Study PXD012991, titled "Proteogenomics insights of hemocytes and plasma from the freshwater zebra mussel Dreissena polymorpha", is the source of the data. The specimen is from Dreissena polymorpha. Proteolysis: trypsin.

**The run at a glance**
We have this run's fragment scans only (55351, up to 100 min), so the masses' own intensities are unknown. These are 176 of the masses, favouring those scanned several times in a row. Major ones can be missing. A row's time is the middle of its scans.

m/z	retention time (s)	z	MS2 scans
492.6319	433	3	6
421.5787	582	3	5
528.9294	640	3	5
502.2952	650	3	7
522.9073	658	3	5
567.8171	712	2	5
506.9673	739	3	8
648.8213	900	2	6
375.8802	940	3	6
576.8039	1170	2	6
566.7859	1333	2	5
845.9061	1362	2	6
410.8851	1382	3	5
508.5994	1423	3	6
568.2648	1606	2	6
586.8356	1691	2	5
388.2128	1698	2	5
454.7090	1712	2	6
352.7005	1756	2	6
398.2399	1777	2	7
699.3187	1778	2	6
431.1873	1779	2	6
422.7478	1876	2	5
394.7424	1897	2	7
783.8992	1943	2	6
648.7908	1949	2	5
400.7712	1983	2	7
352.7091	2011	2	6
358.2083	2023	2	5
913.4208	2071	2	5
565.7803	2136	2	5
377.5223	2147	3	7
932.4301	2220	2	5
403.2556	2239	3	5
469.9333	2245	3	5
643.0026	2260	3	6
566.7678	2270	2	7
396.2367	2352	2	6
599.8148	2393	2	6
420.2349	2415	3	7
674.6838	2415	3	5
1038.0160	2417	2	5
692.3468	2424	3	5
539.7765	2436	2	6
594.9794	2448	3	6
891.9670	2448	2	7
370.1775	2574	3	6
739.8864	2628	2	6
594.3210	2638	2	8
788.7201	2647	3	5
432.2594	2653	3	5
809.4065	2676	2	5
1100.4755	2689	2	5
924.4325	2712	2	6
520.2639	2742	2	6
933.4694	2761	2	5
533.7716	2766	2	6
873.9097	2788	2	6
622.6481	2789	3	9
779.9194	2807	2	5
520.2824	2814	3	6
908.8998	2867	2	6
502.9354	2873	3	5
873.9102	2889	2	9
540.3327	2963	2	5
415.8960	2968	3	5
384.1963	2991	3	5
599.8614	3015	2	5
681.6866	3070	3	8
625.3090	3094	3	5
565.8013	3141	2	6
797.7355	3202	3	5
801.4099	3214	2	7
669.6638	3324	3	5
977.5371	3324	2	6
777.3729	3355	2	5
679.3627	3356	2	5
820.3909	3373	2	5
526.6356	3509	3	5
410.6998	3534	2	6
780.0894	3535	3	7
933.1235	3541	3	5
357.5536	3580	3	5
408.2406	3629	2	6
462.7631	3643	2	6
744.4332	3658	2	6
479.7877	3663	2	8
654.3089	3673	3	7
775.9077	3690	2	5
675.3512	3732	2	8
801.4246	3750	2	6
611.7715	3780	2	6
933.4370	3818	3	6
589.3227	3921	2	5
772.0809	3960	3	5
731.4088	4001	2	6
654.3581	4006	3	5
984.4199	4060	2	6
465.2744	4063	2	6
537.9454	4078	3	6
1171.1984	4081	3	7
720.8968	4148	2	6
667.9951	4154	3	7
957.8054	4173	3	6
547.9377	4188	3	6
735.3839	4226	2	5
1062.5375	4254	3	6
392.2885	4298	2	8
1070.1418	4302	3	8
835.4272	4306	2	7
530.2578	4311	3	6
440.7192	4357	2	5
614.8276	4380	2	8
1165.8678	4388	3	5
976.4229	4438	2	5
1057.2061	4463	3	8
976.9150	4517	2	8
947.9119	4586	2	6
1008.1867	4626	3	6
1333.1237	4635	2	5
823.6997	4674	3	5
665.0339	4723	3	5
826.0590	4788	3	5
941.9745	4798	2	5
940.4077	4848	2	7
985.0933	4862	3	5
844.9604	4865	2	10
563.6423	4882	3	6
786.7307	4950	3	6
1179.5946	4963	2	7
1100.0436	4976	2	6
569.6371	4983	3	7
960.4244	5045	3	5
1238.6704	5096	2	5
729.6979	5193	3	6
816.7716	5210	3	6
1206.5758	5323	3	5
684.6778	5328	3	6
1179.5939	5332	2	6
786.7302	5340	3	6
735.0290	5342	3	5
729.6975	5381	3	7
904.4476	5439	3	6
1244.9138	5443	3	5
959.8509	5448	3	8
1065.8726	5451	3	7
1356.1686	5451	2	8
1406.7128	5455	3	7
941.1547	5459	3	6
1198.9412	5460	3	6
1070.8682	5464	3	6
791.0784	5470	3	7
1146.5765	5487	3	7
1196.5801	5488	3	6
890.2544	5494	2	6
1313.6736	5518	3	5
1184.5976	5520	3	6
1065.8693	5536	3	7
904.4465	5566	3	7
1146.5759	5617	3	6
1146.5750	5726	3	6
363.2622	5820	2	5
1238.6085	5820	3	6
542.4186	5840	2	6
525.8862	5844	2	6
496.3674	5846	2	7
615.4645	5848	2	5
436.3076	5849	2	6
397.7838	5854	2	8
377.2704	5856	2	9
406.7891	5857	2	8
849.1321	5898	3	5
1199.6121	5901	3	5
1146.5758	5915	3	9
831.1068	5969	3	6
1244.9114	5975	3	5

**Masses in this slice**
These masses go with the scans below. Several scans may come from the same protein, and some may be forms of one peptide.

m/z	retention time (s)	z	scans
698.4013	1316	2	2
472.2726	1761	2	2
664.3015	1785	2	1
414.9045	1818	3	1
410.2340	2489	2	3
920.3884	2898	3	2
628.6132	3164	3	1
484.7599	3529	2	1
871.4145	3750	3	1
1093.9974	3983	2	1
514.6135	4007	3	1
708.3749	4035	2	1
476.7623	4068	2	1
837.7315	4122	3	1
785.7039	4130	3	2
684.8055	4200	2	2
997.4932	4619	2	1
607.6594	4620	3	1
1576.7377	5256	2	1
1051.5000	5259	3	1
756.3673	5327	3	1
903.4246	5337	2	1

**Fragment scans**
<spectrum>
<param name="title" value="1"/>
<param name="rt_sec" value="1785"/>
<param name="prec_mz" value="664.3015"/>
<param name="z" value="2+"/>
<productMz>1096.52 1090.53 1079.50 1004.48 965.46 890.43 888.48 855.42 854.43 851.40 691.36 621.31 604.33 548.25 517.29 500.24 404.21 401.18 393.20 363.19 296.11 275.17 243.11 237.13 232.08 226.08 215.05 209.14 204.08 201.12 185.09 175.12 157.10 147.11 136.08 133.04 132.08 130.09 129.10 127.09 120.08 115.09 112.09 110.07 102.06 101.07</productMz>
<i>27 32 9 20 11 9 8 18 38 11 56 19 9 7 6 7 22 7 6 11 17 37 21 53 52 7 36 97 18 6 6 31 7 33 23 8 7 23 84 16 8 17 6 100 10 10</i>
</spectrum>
Peak identities: 147.11 [y1] | 275.17 [y3] | 404.21 [y4] | 517.29 [y5] | 604.33 [y6] | 691.36 [y7] | 854.43 [y8] | 1096.52 [y10] | 232.08 [b2] | 129.10 [y1-H2O] | 130.09 [y1-NH3] | 201.12 [y2-NH3] | 965.46 [y9-NH3] | 1079.50 [y10-NH3] | 204.08 [a2] | 101.07 [immonium Q] | 102.06 [immonium E] | 133.04 [immonium C(cam)] | 136.08 [immonium Y]
Candidates, best first:
- AC[+57.0215]NQYSSLEGAK (confidence 99%)
Protein: FAD-binding FR-type domain-containing protein (DPMN_051973, A0A9D4HML9)
Likely co-fragmented peptide: HVSDGLNQLSEK [z=2] - 237.13 [b2] | 363.19 [y3] | 851.40 [b8] | 888.48 [y8] | 1090.53 [y10]

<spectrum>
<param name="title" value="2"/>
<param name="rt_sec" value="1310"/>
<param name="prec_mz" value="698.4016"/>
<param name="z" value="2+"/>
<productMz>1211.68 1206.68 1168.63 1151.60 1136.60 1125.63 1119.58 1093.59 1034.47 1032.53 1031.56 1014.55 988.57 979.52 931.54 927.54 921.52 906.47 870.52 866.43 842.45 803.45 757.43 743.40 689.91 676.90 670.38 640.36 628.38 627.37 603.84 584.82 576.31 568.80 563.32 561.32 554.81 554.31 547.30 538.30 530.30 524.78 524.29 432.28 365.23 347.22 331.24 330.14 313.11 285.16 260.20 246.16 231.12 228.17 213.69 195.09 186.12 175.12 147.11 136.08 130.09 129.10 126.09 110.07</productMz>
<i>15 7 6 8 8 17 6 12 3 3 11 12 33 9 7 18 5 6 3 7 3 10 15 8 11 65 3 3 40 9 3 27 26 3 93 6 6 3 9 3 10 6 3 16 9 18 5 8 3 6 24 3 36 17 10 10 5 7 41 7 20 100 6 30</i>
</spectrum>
Peak identities: nothing assigned
Candidates, best first: none found

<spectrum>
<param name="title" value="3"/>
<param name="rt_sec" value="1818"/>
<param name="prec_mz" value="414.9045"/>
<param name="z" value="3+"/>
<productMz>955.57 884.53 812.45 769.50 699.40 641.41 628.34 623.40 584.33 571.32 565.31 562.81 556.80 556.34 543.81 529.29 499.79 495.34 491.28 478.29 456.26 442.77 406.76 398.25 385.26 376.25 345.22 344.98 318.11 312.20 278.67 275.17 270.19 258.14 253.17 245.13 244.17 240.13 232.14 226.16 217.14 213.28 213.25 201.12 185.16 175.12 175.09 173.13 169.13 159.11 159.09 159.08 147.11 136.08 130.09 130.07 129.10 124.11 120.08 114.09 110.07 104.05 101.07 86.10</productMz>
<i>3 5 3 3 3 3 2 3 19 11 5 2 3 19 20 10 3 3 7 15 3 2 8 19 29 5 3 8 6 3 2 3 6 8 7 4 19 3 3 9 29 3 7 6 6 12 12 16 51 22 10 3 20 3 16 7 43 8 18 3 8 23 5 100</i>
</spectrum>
Peak identities: nothing assigned
Candidates, best first: no peptide assigned

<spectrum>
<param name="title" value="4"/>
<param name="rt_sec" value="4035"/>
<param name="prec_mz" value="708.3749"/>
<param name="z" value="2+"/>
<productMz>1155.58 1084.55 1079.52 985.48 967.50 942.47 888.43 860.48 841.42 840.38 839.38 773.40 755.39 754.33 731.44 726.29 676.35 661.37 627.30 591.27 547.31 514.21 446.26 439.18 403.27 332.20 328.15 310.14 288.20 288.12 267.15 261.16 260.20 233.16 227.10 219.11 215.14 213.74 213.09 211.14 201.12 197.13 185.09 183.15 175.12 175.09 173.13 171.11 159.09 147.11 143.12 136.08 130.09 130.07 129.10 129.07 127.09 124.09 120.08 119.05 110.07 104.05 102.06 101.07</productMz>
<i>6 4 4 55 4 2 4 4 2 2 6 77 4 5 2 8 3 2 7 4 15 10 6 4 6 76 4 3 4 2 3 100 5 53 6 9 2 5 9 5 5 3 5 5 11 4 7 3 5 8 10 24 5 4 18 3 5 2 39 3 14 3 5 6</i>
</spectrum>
Peak identities: 147.11 [y1] | 260.20 [y2] | 446.26 [y4] | 547.31 [y5] | 676.35 [y6] | 773.40 [y7] | 888.43 [y8] | 985.48 [y9] | 1084.55 [y10] | 1155.58 [y11] | 261.16 [b2] | 332.20 [b3] | 129.10 [y1-H2O] | 130.09 [y1-NH3] | 755.39 [y7-H2O] | 233.16 [a2] | 143.12 [internal AV-CO] | 171.11 [internal AV] | 185.09 [internal PD-CO] | 197.13 [internal VP] | 213.09 [internal PD] | 219.11 [internal FA] | 227.10 [internal PE] | 288.12 [internal ETG] | 310.14 [internal PDP] | 328.15 [internal PET] | 439.18 [internal PDPE] | 514.21 [internal PETGE] | 627.30 [internal PETGEL] | 102.06 [immonium E] | 120.08 [immonium F]
Candidates, best first:
- LFAVPDPETGELK (confidence 99%)
Protein: Proline dehydrogenase (DPMN_012428, A0A9D4N3E8)

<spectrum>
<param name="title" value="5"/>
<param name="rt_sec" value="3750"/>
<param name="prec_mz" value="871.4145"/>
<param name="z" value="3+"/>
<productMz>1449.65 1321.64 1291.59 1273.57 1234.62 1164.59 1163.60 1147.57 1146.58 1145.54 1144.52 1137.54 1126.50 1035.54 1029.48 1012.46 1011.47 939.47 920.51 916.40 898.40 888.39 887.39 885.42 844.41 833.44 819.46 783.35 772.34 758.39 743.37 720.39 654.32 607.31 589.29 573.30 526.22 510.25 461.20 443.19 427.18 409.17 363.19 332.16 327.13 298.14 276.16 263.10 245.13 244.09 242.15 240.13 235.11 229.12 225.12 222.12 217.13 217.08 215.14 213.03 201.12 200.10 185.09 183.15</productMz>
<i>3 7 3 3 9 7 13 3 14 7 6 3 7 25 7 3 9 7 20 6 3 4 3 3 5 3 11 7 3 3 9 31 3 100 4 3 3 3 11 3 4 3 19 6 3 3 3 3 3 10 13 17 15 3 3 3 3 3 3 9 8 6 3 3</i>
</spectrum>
Peak identities: 276.16 [y2] | 363.19 [y3] | 510.25 [y4] | 607.31 [y5] | 720.39 [y6] | 819.46 [y7] | 920.51 [y8] | 1035.54 [y9] | 1163.60 [y10] | 1234.62 [y11] | 1321.64 [y12] | 916.40 [b8] | 1029.48 [b9] | 1144.52 [b10] | 1291.59 [b11] | 1449.65 [b13] | 589.29 [y5-H2O] | 1146.58 [y10-NH3] | 573.30 [y10-H2O 2+] | 240.13 [b2-H2O] | 298.14 [b3-NH3] | 526.22 [b5-H2O] | 654.32 [b6-H2O] | 783.35 [b7-H2O] | 898.40 [b8-H2O] | 1011.47 [b9-H2O] | 1012.46 [b9-NH3] | 1126.50 [b10-H2O] | 1273.57 [b11-H2O] | 888.39 [b16-H2O 2+] | 200.10 [internal AQ] | 201.12 [internal TV] | 217.08 [internal DT] | 217.13 [internal PF-CO] | 229.12 [internal DI] | 235.11 [internal FS] | 244.09 [internal QD] | 245.13 [internal PF] | 263.10 [internal DF] | 332.16 [internal PFS] | 461.20 [internal PFSE]
Candidates, best first:
- EKGDNKEDIDFSAQDTVLPFSEK (confidence 99%)
Protein: Alpha-2-macroglobulin (DPMN_107739, A0A9D4K7I7)

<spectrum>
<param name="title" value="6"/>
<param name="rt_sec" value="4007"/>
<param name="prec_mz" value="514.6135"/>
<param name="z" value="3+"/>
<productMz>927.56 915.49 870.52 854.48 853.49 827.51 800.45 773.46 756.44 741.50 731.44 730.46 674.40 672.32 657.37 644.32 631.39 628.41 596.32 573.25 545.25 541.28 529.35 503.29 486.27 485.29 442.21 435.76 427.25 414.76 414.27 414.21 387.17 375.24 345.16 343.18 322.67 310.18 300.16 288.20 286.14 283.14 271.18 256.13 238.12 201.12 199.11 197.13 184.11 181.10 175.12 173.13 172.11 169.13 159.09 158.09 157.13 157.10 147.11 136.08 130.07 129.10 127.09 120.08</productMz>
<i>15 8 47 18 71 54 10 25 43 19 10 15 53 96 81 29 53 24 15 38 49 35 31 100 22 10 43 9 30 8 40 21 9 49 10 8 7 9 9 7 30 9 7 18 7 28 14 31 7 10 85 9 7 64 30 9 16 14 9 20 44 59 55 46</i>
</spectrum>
Peak identities: 175.12 [y1] | 288.20 [y2] | 375.24 [y3] | 503.29 [y4] | 674.40 [y5] | 773.46 [y6] | 870.52 [y7] | 435.76 [y7 2+] | 657.37 [y11 2+] | 387.17 [b4] | 573.25 [b5] | 672.32 [b6] | 158.09 [y1-NH3] | 271.18 [y2-NH3] | 485.29 [y4-H2O] | 486.27 [y4-NH3] | 756.44 [y6-NH3] | 853.49 [y7-NH3] | 427.25 [y7-NH3 2+] | 545.25 [a5] | 644.32 [a6] | 169.13 [internal VP-CO] | 173.13 [internal SL-CO] | 181.10 [internal PT-H2O] | 197.13 [internal VP] | 199.11 [internal PT] | 201.12 [internal SL] | 238.12 [internal PTG-H2O] | 256.13 [internal PTG] | 343.18 [internal GWV] | 345.16 [internal TGW] | 442.21 [internal PTGW] | 541.28 [internal PTGWV] | 159.09 [immonium W]
Candidates, best first:
- MPTGWVPVK[+43.0058]QSLR (confidence 90%)
Protein: Alpha-2-macroglobulin (DPMN_107739, A0A9D4K7I7)

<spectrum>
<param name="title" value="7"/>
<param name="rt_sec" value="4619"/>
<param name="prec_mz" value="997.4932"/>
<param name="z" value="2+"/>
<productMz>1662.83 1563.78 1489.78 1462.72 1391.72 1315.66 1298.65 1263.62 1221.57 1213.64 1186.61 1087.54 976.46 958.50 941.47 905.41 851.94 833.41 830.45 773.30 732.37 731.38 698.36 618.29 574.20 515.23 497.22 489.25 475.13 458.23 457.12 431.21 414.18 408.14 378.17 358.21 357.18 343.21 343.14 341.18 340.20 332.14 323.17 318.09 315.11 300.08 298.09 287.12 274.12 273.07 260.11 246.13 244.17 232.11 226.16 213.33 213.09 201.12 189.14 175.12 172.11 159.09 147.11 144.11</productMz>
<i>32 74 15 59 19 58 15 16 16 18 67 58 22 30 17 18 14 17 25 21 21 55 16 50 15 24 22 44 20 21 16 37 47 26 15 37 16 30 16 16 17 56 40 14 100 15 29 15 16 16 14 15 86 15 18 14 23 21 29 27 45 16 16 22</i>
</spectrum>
Peak identities: 147.11 [y1] | 244.17 [y2] | 358.21 [y3] | 489.25 [y4] | 618.29 [y5] | 731.38 [y6] | 830.45 [y7] | 958.50 [y8] | 1087.54 [y9] | 1186.61 [y10] | 1315.66 [y11] | 1462.72 [y12] | 1563.78 [y13] | 1662.83 [y14] | 172.11 [b1] | 332.14 [b2] | 431.21 [b3] | 1263.62 [b10] | 226.16 [y2-H2O] | 340.20 [y3-H2O] | 341.18 [y3-NH3] | 941.47 [y8-NH3] | 1298.65 [y11-NH3] | 315.11 [b2-NH3] | 414.18 [b3-NH3] | 515.23 [b4-NH3] | 144.11 [a1] | 201.12 [internal VT] | 232.11 [internal C[+57.0215]V-CO] | 260.11 [internal C[+57.0215]V] | 343.14 [internal MNP] | 357.18 [internal VEQ] | 378.17 [internal TFE]
Candidates, best first:
- [+43.0058]-KC[+57.0215]VTFEVEQVIEMNPK (confidence 80%)
- K[+43.0058]C[+57.0215]VTFEVEQVIEMNPK (confidence 10%)
Protein: Alpha-2-macroglobulin (DPMN_107739, A0A9D4K7I7)

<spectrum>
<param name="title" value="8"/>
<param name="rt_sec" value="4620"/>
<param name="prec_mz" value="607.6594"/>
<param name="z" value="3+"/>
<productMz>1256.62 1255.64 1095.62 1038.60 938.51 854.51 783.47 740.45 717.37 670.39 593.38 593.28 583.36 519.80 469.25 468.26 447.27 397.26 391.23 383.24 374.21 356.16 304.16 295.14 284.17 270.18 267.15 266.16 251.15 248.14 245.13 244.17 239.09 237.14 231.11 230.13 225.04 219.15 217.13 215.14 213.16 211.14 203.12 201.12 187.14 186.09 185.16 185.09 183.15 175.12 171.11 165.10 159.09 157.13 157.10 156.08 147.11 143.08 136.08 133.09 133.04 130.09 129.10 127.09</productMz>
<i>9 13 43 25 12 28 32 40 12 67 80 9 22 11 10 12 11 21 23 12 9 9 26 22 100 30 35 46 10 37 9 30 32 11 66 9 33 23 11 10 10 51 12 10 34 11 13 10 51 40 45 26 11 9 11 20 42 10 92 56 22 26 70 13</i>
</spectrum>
Peak identities: 147.11 [y1] | 284.17 [y2] | 397.26 [y3] | 583.36 [y5] | 670.39 [y6] | 783.47 [y7] | 854.51 [y8] | 1038.60 [y10] | 519.80 [y10 2+] | 1095.62 [y11] | 1255.64 [y12] | 171.11 [b2] | 270.18 [b3] | 129.10 [y1-H2O] | 130.09 [y1-NH3] | 266.16 [y2-H2O] | 267.15 [y2-NH3] | 304.16 [internal GVF] | 133.04 [immonium C(cam)]
Candidates, best first:
- IGVFFC[+57.0215]GPSALSSVLHK at M+2 (confidence 99%)
Protein: FAD-binding FR-type domain-containing protein (DPMN_051973, A0A9D4HML9)

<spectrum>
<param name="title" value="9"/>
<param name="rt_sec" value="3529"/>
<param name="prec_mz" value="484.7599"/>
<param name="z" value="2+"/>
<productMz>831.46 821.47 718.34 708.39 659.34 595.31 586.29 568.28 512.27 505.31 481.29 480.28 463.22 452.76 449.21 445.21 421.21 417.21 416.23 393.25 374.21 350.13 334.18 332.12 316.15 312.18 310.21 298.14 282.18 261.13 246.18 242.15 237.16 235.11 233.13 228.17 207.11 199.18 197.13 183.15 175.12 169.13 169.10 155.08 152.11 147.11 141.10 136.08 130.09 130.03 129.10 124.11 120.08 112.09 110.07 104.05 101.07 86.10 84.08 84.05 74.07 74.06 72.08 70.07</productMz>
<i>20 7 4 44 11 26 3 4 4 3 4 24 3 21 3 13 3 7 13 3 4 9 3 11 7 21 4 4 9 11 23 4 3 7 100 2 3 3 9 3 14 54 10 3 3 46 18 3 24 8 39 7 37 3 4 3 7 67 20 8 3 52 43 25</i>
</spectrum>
Peak identities: 147.11 [y1] | 246.18 [y2] | 393.25 [y3] | 480.28 [y4] | 595.31 [y5] | 708.39 [y6] | 821.47 [y7] | 261.13 [b2] | 374.21 [b3] | 129.10 [y1-H2O] | 130.09 [y1-NH3] | 228.17 [y2-H2O] | 197.13 [b2-CH4SO] | 310.21 [b3-CH4SO] | 512.27 [b5-CH4SO] | 659.34 [b6-CH4SO] | 233.13 [a2] | 452.76 [p-CH4SO 2+] | 207.11 [internal SF-CO] | 235.11 [internal SF] | 298.14 [internal LDS-H2O] | 316.15 [internal LDS] | 332.12 [internal DSF-H2O] | 334.18 [internal SFV] | 350.13 [internal DSF] | 449.21 [internal DSFV] | 463.22 [internal LDSF] | 72.08 [immonium V] | 84.08 [immonium K-NH3] | 86.10 [immonium L/I] | 104.05 [immonium M] | 120.08 [immonium F]
Candidates, best first:
- M[+15.9949]ILDSFVK (confidence 99%)
Protein: Alpha-2-macroglobulin (DPMN_107739, A0A9D4K7I7)

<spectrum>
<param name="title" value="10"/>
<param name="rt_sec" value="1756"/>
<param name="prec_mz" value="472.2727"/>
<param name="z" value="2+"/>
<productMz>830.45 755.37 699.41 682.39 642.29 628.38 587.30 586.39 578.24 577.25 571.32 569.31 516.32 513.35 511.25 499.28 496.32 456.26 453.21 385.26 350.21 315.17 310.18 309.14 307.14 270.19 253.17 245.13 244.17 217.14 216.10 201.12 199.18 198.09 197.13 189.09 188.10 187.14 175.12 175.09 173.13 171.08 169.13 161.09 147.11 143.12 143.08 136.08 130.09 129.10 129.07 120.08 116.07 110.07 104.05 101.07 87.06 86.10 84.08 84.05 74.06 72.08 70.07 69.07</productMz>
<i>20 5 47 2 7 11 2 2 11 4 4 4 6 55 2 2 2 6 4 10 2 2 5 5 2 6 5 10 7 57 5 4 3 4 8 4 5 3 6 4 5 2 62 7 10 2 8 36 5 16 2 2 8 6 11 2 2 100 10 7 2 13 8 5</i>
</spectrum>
Peak identities: 147.11 [y1] | 244.17 [y2] | 513.35 [y4] | 628.38 [y5] | 699.41 [y6] | 350.21 [y6 2+] | 830.45 [y7] | 245.13 [b2] | 129.10 [y1-H2O] | 130.09 [y1-NH3] | 496.32 [y4-NH3] | 682.39 [y6-NH3] | 217.14 [a2] | 270.19 [internal LR] | 456.26 [internal ADLR] | 70.07 [immonium P] | 84.08 [immonium K-NH3] | 86.10 [immonium L/I] | 104.05 [immonium M]
Candidates, best first:
- IMADLRPK (confidence 99%)
Protein: Alpha-2-macroglobulin (DPMN_107739, A0A9D4K7I7)

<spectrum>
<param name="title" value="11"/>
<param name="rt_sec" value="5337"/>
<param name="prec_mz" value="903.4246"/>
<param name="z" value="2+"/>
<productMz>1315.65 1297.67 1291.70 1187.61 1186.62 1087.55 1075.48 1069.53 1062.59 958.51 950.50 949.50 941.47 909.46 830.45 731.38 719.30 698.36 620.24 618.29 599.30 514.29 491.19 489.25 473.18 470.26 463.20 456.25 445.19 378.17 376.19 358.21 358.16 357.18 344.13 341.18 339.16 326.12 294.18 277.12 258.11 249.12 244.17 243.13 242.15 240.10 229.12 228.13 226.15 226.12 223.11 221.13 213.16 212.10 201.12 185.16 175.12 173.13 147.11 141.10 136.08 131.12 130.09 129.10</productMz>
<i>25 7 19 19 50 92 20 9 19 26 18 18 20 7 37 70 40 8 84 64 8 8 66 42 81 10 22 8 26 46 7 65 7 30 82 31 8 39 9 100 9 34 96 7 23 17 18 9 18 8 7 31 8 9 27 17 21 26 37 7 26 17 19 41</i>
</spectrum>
Peak identities: 147.11 [y1] | 244.17 [y2] | 358.21 [y3] | 489.25 [y4] | 618.29 [y5] | 731.38 [y6] | 830.45 [y7] | 958.51 [y8] | 1087.55 [y9] | 1186.62 [y10] | 1315.65 [y11] | 344.13 [b3] | 491.19 [b4] | 620.24 [b5] | 719.30 [b6] | 1075.48 [b9] | 129.10 [y1-H2O] | 130.09 [y1-NH3] | 226.15 [y2-H2O] | 341.18 [y3-NH3] | 941.47 [y8-NH3] | 1069.53 [y9-H2O] | 326.12 [b3-H2O] | 473.18 [b4-H2O] | 463.20 [a4] | 173.13 [internal VT-CO] | 185.16 [internal VI-CO] | 201.12 [internal VT] | 212.10 [internal NP] | 213.16 [internal VI] | 221.13 [internal TF-CO] | 228.13 [internal QV] | 229.12 [internal EV] | 243.13 [internal IE] | 249.12 [internal TF] | 277.12 [internal FE] | 339.16 [internal VEQ-H2O] | 357.18 [internal VEQ] | 376.19 [internal FEV] | 378.17 [internal TFE] | 456.25 [internal VEQV] | 470.26 [internal EQVI]
Candidates, best first:
- C[+39.9949]VTFEVEQVIEMNPK (confidence 70%)
Protein: Alpha-2-macroglobulin (DPMN_107739, A0A9D4K7I7), if the peptide is right

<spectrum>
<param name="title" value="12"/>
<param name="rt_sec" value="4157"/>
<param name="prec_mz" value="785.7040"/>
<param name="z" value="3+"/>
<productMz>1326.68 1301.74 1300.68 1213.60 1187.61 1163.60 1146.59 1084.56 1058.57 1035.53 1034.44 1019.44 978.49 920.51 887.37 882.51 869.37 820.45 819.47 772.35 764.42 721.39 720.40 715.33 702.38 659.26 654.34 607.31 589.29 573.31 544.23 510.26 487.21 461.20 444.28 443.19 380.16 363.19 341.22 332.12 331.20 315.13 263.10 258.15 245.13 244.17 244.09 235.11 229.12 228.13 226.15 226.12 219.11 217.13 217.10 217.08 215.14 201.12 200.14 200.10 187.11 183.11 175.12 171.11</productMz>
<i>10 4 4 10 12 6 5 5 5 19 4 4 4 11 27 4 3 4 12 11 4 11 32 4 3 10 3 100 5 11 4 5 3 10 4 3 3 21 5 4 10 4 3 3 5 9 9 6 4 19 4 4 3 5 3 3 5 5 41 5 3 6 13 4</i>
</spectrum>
Compared with scan 5, this peptide measures about 257.13 Da lighter. Shared peaks include that scan's y3, y4, y5, y6, y7, y8, y9 and y10. Shifted by that mass: scan 5's b8 to 659.26 (b6 here), b9 to 772.35 (b7 here), b10 to 887.37 (b8 here), b11 to 1034.44 (b9 here).
Peak identities: 363.19 [y3] | 510.26 [y4] | 607.31 [y5] | 720.40 [y6] | 819.47 [y7] | 920.51 [y8] | 1035.53 [y9] | 1163.60 [y10] | 544.23 [b5] | 659.26 [b6] | 772.35 [b7] | 887.37 [b8] | 1034.44 [b9] | 258.15 [y2-H2O] | 589.29 [y5-H2O] | 702.38 [y6-H2O] | 1146.59 [y10-NH3] | 573.31 [y10-H2O 2+] | 869.37 [b8-H2O] | 183.11 [internal TV-H2O] | 200.10 [internal AQ] | 201.12 [internal TV] | 217.13 [internal PF-CO] | 229.12 [internal DI] | 235.11 [internal FS] | 244.09 [internal QD] | 245.13 [internal PF] | 263.10 [internal DF] | 315.13 [internal AQD] | 461.20 [internal PFSE] | 487.21 [internal DNKE]
Candidates, best first:
- GDNKEDIDFSAQDTVLPFSEK (confidence 99%)
Protein: Alpha-2-macroglobulin (DPMN_107739, A0A9D4K7I7)

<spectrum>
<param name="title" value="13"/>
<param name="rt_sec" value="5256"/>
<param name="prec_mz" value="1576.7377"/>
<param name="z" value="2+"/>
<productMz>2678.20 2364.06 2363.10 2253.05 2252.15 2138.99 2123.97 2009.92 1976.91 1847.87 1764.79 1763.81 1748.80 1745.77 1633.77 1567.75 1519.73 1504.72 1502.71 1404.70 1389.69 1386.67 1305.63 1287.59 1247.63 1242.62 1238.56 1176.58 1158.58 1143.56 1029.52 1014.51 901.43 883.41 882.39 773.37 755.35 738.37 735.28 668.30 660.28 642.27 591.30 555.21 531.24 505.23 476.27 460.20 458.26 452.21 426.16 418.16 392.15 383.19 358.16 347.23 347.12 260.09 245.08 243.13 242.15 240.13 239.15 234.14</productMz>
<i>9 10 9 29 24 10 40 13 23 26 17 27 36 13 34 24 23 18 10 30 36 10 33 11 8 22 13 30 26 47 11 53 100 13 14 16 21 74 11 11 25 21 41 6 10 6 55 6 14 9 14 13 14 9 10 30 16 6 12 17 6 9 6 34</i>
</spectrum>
Peak identities: 234.14 [y2] | 347.23 [y3] | 476.27 [y4] | 591.30 [y5] | 738.37 [y6] | 1014.51 [y8] | 1143.56 [y9] | 1242.62 [y10] | 1389.69 [y11] | 1504.72 [y12] | 1633.77 [y13] | 1748.80 [y14] | 1847.87 [y15] | 1976.91 [y16] | 2123.97 [y17] | 243.13 [b2] | 660.28 [b7] | 773.37 [b8] | 901.43 [b9] | 1029.52 [b10] | 1176.58 [b11] | 1305.63 [b12] | 1404.70 [b13] | 1519.73 [b14] | 1763.81 [b16] | 882.39 [b16 2+] | 2009.92 [b18] | 2138.99 [b19] | 458.26 [y4-H2O] | 2363.10 [y19-NH3] | 383.19 [b4-H2O] | 642.27 [b7-H2O] | 755.35 [b8-H2O] | 883.41 [b9-H2O] | 1158.58 [b11-H2O] | 1386.67 [b13-H2O] | 1502.71 [b14-NH3] | 1745.77 [b16-H2O] | 1567.75 [p-H2O 2+] | 242.15 [internal IQ] | 245.08 [internal DE] | 260.09 [internal SGD] | 347.12 [internal SSGD] | 358.16 [internal DEL] | 392.15 [internal EDF] | 426.16 [internal YFD] | 505.23 [internal FDEL] | 555.21 [internal YFDE]
Candidates, best first:
- ELASSGDIQKFEVDEDFVELYFDELSK (confidence 90%)
Protein: Alpha-2-macroglobulin (DPMN_107739, A0A9D4K7I7)

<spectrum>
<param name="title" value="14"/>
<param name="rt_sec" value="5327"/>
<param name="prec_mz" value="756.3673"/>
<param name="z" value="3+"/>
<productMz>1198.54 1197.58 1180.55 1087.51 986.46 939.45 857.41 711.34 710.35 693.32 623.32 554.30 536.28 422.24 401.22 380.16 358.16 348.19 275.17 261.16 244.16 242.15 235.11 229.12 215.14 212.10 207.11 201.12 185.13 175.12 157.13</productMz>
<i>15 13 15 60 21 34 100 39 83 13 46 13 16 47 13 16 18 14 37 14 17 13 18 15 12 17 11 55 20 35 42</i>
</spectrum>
Peak identities: 275.17 [y3] | 422.24 [y4] | 536.28 [y5] | 623.32 [y6] | 710.35 [y7] | 857.41 [y8] | 986.46 [y9] | 1087.51 [y10] | 185.13 [b2] | 348.19 [b3] | 939.45 [b8] | 201.12 [y2-NH3] | 693.32 [y7-NH3] | 1198.54 [y11-NH3] | 157.13 [a2] | 207.11 [internal AY-CO] | 229.12 [internal DL] | 235.11 [internal AY] | 261.16 [internal FL] | 358.16 [internal LED]
Candidates, best first:
- LAYSFLEDLQTEFSSNFGAK (confidence 98%)
Protein: Vesicle-trafficking protein SEC22b (DPMN_148282, A0A9D4FBK0)

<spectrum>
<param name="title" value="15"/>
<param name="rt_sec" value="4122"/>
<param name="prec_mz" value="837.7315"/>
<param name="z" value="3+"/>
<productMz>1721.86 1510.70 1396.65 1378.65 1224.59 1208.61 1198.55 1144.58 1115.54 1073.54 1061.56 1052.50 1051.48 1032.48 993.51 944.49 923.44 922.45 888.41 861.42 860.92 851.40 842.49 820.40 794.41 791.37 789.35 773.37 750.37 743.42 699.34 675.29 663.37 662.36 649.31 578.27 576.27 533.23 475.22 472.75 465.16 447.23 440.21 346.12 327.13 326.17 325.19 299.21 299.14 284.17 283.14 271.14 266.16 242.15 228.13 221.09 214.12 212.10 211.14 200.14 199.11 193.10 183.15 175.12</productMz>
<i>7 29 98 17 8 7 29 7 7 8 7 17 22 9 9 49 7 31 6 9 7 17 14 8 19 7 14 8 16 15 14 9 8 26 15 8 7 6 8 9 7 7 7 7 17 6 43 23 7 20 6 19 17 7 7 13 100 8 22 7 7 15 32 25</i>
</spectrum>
Peak identities: 284.17 [y2] | 447.23 [y3] | 578.27 [y4] | 649.31 [y5] | 750.37 [y6] | 851.40 [y7] | 922.45 [y8] | 1051.48 [y9] | 1198.55 [y10] | 1396.65 [y12] | 1510.70 [y13] | 860.92 [y15 2+] | 214.12 [b3] | 791.37 [b8] | 888.41 [b9] | 1115.54 [b11] | 266.16 [y2-H2O] | 1378.65 [y12-H2O] | 183.15 [internal PI-CO] | 193.10 [internal GY-CO] | 199.11 [internal PT] | 200.14 [internal IN-CO] | 211.14 [internal PI] | 212.10 [internal NP] | 221.09 [internal GY] | 228.13 [internal IN] | 242.15 [internal AIG] | 325.19 [internal PIN] | 440.21 [internal DPIN] | 465.16 [internal GYED] | 475.22 [internal PTFE] | 861.42 [y15 2+ iso1]
Candidates, best first:
- AAAIGYEDPINPTFEATTAMYHK (confidence 99%)
Protein: Proline dehydrogenase (DPMN_012428, A0A9D4N3E8)

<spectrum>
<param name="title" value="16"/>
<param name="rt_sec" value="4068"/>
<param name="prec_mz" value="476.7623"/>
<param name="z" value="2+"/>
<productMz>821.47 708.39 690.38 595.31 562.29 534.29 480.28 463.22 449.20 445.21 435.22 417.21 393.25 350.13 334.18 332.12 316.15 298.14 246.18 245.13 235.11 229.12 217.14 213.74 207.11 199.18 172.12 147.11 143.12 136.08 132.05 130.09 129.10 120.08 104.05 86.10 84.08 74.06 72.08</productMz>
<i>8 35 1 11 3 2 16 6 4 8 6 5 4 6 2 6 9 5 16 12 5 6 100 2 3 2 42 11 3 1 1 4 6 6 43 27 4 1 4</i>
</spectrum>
Compared with scan 9, the neutral mass is about 16.00 Da lighter. The peaks in common include that scan's y1, y2, y3, y4, y5, y6 and y7. Shifted by that mass: scan 9's b2 to 245.13.
Peak identities: 147.11 [y1] | 246.18 [y2] | 393.25 [y3] | 480.28 [y4] | 595.31 [y5] | 708.39 [y6] | 821.47 [y7] | 245.13 [b2] | 129.10 [y1-H2O] | 130.09 [y1-NH3] | 690.38 [y6-H2O] | 217.14 [a2] | 207.11 [internal SF-CO] | 229.12 [internal LD] | 235.11 [internal SF] | 298.14 [internal LDS-H2O] | 316.15 [internal LDS] | 332.12 [internal DSF-H2O] | 334.18 [internal SFV] | 350.13 [internal DSF] | 449.20 [internal DSFV] | 463.22 [internal LDSF] | 72.08 [immonium V] | 84.08 [immonium K-NH3] | 86.10 [immonium L/I] | 104.05 [immonium M] | 120.08 [immonium F]
Candidates, best first:
- MILDSFVK (confidence 99%)
Protein: Alpha-2-macroglobulin (DPMN_107739, A0A9D4K7I7)

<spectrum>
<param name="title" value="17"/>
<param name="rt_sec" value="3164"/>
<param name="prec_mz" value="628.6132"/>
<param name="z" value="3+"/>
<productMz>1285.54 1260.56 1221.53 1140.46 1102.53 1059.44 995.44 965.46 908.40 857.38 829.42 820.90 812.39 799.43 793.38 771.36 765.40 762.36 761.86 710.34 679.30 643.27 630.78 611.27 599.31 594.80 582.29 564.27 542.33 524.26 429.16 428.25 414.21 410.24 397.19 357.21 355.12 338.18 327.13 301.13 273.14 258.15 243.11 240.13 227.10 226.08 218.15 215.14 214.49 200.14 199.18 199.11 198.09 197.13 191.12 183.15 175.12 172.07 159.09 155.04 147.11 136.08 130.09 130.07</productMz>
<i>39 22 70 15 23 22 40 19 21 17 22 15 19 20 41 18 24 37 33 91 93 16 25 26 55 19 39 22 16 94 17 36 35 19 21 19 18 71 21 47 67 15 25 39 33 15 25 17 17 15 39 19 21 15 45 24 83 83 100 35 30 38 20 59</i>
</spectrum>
Peak identities: 175.12 [y1] | 338.18 [y2] | 524.26 [y3] | 710.34 [y4] | 857.38 [y5] | 1059.44 [y7] | 1285.54 [y9] | 643.27 [y9 2+] | 172.07 [b2] | 243.11 [b3] | 599.31 [b6] | 793.38 [y5-CH4SO] | 908.40 [y6-CH4SO] | 995.44 [y7-CH4SO] | 1221.53 [y9-CH4SO] | 611.27 [y9-CH4SO 2+] | 155.04 [b2-NH3] | 226.08 [b3-NH3] | 355.12 [b4-NH3] | 582.29 [b6-NH3] | 357.21 [internal EKV] | 428.25 [internal AEKV] | 429.16 [internal PESD] | 136.08 [immonium Y] | 159.09 [immonium W]
Candidates, best first:
- GNAEKVPESDM[+15.9949]WWYR (confidence 90%)
Protein: Alpha-2-macroglobulin (DPMN_107739, A0A9D4K7I7)

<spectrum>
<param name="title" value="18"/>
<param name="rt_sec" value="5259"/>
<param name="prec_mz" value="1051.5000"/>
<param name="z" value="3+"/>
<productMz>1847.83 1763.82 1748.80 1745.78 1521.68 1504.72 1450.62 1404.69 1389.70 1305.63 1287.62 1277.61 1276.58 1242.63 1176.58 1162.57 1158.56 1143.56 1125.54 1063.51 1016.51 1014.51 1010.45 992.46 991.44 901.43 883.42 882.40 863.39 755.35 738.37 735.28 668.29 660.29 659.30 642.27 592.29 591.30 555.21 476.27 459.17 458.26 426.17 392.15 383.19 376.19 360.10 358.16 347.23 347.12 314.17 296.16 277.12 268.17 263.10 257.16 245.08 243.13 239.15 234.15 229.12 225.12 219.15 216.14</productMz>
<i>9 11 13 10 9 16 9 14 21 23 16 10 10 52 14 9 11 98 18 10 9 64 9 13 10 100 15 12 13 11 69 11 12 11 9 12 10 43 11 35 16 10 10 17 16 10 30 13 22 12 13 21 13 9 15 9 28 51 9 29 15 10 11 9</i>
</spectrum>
The same neutral mass as scan 13, at another charge and at about the same time. The peaks in common include scan 13's y5, y6, y8, y9, y10, y11, y12 and y14.
Peak identities: 234.15 [y2] | 347.23 [y3] | 476.27 [y4] | 591.30 [y5] | 738.37 [y6] | 1014.51 [y8] | 1143.56 [y9] | 1242.63 [y10] | 1389.70 [y11] | 1504.72 [y12] | 1748.80 [y14] | 243.13 [b2] | 314.17 [b3] | 660.29 [b7] | 901.43 [b9] | 1176.58 [b11] | 1305.63 [b12] | 1404.69 [b13] | 882.40 [b16 2+] | 458.26 [y4-H2O] | 1125.54 [y9-H2O] | 225.12 [b2-H2O] | 296.16 [b3-H2O] | 383.19 [b4-H2O] | 642.27 [b7-H2O] | 755.35 [b8-H2O] | 883.42 [b9-H2O] | 1287.62 [b12-H2O] | 1745.78 [b16-H2O] | 229.12 [internal DI] | 245.08 [internal DE] | 257.16 [internal QK] | 263.10 [internal DF] | 277.12 [internal FE] | 347.12 [internal SSGD] | 358.16 [internal DEL] | 360.10 [internal DED] | 376.19 [internal FEV] | 392.15 [internal EDF] | 426.17 [internal YFD] | 459.17 [internal VDED] | 555.21 [internal YFDE]
Candidates, best first:
- ELASSGDIQKFEVDEDFVELYFDELSK (confidence 99%)
Protein: Alpha-2-macroglobulin (DPMN_107739, A0A9D4K7I7)

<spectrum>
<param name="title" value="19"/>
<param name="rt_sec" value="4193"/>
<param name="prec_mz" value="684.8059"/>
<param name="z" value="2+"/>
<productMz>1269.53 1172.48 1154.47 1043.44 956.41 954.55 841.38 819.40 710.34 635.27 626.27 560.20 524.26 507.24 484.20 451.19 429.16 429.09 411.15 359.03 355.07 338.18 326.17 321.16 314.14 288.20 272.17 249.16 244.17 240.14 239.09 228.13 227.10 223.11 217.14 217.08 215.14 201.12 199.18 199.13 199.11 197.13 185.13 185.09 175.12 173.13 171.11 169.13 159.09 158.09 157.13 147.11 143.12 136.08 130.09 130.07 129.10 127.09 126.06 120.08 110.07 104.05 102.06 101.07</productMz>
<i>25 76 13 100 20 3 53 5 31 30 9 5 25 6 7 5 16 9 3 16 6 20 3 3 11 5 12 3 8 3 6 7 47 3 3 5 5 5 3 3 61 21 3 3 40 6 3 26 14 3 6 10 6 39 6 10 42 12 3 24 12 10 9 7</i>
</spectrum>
Against scan 17, this peptide measures about 515.22 Da lighter. Shared peaks include that scan's y1, y2, y3 and y4.
Peak identities: 175.12 [y1] | 338.18 [y2] | 524.26 [y3] | 710.34 [y4] | 841.38 [y5] | 956.41 [y6] | 1043.44 [y7] | 1172.48 [y8] | 1269.53 [y9] | 635.27 [y9 2+] | 197.13 [b2] | 326.17 [b3] | 158.09 [y1-NH3] | 321.16 [y2-NH3] | 507.24 [y3-NH3] | 1154.47 [y8-H2O] | 626.27 [y9-H2O 2+] | 169.13 [a2] | 199.11 [internal PE-CO] | 217.08 [internal ES] | 227.10 [internal PE] | 314.14 [internal PES] | 429.16 [internal PESD] | 560.20 [internal PESDM] | 102.06 [immonium E] | 104.05 [immonium M] | 136.08 [immonium Y] | 159.09 [immonium W]
Candidates, best first:
- VPESDMWWYR (confidence 99%)
Protein: Alpha-2-macroglobulin (DPMN_107739, A0A9D4K7I7)

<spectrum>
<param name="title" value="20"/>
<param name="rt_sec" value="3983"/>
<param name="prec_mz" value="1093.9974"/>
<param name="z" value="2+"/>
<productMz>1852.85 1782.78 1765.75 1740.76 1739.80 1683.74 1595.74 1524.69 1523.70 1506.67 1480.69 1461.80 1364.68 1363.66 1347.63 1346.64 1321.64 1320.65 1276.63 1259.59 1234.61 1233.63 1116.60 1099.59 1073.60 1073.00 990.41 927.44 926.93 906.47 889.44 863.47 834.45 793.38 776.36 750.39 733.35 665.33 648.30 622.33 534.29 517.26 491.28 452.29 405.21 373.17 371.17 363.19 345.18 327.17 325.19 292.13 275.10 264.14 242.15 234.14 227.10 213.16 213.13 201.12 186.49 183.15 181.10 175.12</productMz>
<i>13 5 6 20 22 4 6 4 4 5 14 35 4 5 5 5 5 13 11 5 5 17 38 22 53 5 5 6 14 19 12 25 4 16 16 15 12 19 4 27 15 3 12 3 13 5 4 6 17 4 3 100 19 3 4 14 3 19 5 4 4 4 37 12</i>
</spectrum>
Peak identities: 234.14 [y2] | 363.19 [y3] | 534.29 [y4] | 665.33 [y5] | 793.38 [y6] | 906.47 [y7] | 1116.60 [y9] | 1276.63 [y10] | 1363.66 [y11] | 1523.70 [y12] | 1782.78 [y15] | 292.13 [b2] | 405.21 [b3] | 345.18 [y3-H2O] | 517.26 [y4-NH3] | 648.30 [y5-NH3] | 776.36 [y6-NH3] | 889.44 [y7-NH3] | 1099.59 [y9-NH3] | 1346.64 [y11-NH3] | 1506.67 [y12-NH3] | 1765.75 [y15-NH3] | 275.10 [b2-NH3] | 264.14 [a2] | 242.15 [internal QL] | 371.17 [internal C[+57.0215]PI] | 373.17 [internal LGSD] | 452.29 [internal PILQ]
Candidates, best first:
- YQLGSDC[+57.0215]SC[+57.0215]PILQMK[+43.0058]ESK (confidence 90%)
Protein: Alpha-2-macroglobulin (DPMN_107739, A0A9D4K7I7)

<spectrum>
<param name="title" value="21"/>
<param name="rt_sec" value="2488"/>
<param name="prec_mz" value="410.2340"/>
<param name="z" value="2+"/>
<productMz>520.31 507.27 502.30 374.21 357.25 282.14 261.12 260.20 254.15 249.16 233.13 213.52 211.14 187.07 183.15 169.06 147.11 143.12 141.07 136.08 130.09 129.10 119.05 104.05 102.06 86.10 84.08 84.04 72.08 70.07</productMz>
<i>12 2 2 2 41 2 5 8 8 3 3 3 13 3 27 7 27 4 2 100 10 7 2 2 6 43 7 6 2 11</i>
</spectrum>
Peak identities: 147.11 [y1] | 260.20 [y2] | 357.25 [y3] | 520.31 [y4] | 187.07 [b2] | 129.10 [y1-H2O] | 130.09 [y1-NH3] | 502.30 [y4-H2O] | 169.06 [b2-H2O] | 282.14 [b3-H2O] | 102.06 [a1] | 183.15 [internal PI-CO] | 211.14 [internal PI] | 233.13 [internal YP-CO] | 261.12 [internal YP] | 374.21 [internal IYP] | 70.07 [immonium P] | 84.04 [immonium E-H2O] | 84.08 [immonium K-NH3] | 86.10 [immonium L/I] | 136.08 [immonium Y]
Candidates, best first:
- EGIYPIK (confidence 98%)
Protein: Alpha-2-macroglobulin (DPMN_107739, A0A9D4K7I7)

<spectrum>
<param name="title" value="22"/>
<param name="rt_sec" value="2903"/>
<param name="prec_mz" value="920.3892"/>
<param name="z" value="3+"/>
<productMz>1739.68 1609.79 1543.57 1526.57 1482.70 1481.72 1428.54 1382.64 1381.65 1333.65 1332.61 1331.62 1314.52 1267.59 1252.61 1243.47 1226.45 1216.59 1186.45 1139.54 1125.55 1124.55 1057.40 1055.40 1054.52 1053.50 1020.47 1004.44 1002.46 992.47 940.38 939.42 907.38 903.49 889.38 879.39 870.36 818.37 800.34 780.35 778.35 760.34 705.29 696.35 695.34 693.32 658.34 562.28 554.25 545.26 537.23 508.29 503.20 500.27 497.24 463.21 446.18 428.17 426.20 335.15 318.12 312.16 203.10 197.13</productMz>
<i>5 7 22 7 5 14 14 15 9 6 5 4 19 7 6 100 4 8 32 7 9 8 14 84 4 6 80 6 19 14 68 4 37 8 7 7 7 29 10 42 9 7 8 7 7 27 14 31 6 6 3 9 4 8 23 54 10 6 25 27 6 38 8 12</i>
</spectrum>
Peak identities: 335.15 [y2] | 463.21 [y3] | 562.28 [y4] | 693.32 [y5] | 780.35 [y6] | 940.38 [y7] | 1055.40 [y8] | 1186.45 [y9] | 1243.47 [y10] | 1314.52 [y11] | 1428.54 [y12] | 1543.57 [y13] | 1739.68 [y15] | 870.36 [y15 2+] | 203.10 [b2] | 778.35 [b7] | 907.38 [b8] | 1020.47 [b9] | 1216.59 [b11] | 1331.62 [b12] | 318.12 [y2-NH3] | 446.18 [y3-NH3] | 1226.45 [y10-NH3] | 503.20 [b5-H2O] | 760.34 [b7-H2O] | 889.38 [b8-H2O] | 1002.46 [b9-H2O] | 879.39 [a8] | 992.47 [a9] | 197.13 [internal PV] | 312.16 [internal PVD] | 426.20 [internal PVDN] | 497.24 [internal PVDNA] | 500.27 [internal KEEI] | 554.25 [internal PVDNAG]
Candidates, best first:
- TTC[+57.0215]GTKEEIPVDNAGMDC[+57.0215]SMVQC[+57.0215]R (confidence 99%)
Protein: Alpha-2-macroglobulin (DPMN_107739, A0A9D4K7I7)

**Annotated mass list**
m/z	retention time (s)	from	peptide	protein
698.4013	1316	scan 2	no label	-
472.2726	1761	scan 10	IMADLRPK	Alpha-2-macroglobulin (A0A9D4K7I7)
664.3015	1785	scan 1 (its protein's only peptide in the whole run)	AC[+57.0215]NQYSSLEGAK	FAD-binding FR-type domain-containing protein (A0A9D4HML9) (rests on one peptide)
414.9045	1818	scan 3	no label	-
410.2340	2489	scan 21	EGIYPIK	Alpha-2-macroglobulin (A0A9D4K7I7)
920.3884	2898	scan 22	TTC[+57.0215]GTKEEIPVDNAGMDC[+57.0215]SMVQC[+57.0215]R	Alpha-2-macroglobulin (A0A9D4K7I7)
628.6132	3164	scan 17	GNAEKVPESDM[+15.9949]WWYR	Alpha-2-macroglobulin (A0A9D4K7I7)
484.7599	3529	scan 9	M[+15.9949]ILDSFVK	Alpha-2-macroglobulin (A0A9D4K7I7)
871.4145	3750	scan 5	EKGDNKEDIDFSAQDTVLPFSEK	Alpha-2-macroglobulin (A0A9D4K7I7)
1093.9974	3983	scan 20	YQLGSDC[+57.0215]SC[+57.0215]PILQMK[+43.0058]ESK	Alpha-2-macroglobulin (A0A9D4K7I7)
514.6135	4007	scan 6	MPTGWVPVK[+43.0058]QSLR	Alpha-2-macroglobulin (A0A9D4K7I7)
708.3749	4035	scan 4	LFAVPDPETGELK	Proline dehydrogenase (A0A9D4N3E8)
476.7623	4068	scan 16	MILDSFVK	Alpha-2-macroglobulin (A0A9D4K7I7)
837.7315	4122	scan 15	AAAIGYEDPINPTFEATTAMYHK	Proline dehydrogenase (A0A9D4N3E8)
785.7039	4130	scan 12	GDNKEDIDFSAQDTVLPFSEK	Alpha-2-macroglobulin (A0A9D4K7I7)
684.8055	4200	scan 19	VPESDMWWYR	Alpha-2-macroglobulin (A0A9D4K7I7)
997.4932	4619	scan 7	[+43.0058]-KC[+57.0215]VTFEVEQVIEMNPK (site uncertain)	Alpha-2-macroglobulin (A0A9D4K7I7)
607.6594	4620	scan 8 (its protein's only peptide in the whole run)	IGVFFC[+57.0215]GPSALSSVLHK at M+2	FAD-binding FR-type domain-containing protein (A0A9D4HML9) (rests on one peptide)
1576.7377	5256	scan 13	ELASSGDIQKFEVDEDFVELYFDELSK	Alpha-2-macroglobulin (A0A9D4K7I7)
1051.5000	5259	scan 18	ELASSGDIQKFEVDEDFVELYFDELSK	Alpha-2-macroglobulin (A0A9D4K7I7)
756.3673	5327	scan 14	LAYSFLEDLQTEFSSNFGAK	Vesicle-trafficking protein SEC22b (A0A9D4FBK0)
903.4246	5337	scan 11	C[+39.9949]VTFEVEQVIEMNPK (uncertain)	Alpha-2-macroglobulin (A0A9D4K7I7), if the peptide is right

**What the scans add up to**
- Scans 1 and 8: 2 peptides of FAD-binding FR-type domain-containing protein (DPMN_051973, A0A9D4HML9). These scans cover residues 573-601 of its 609 residues.
- Scans 4 and 15: 2 peptides of Proline dehydrogenase (DPMN_012428, A0A9D4N3E8). These scans cover residues 341-353 and 465-487 of its 623 residues.
- Scans 5, 6, 7, 9, 10, 12, 13, 16, 17, 18, 19, 20, 21 and 22: 12 peptides of Alpha-2-macroglobulin (DPMN_107739, A0A9D4K7I7). These scans cover residues 1330-1344, 1521-1560, 1563-1578, 1602-1625, 1672-1686, 1689-1714 and 1720-1742 of its 1786 residues. Scan 11 may belong here too.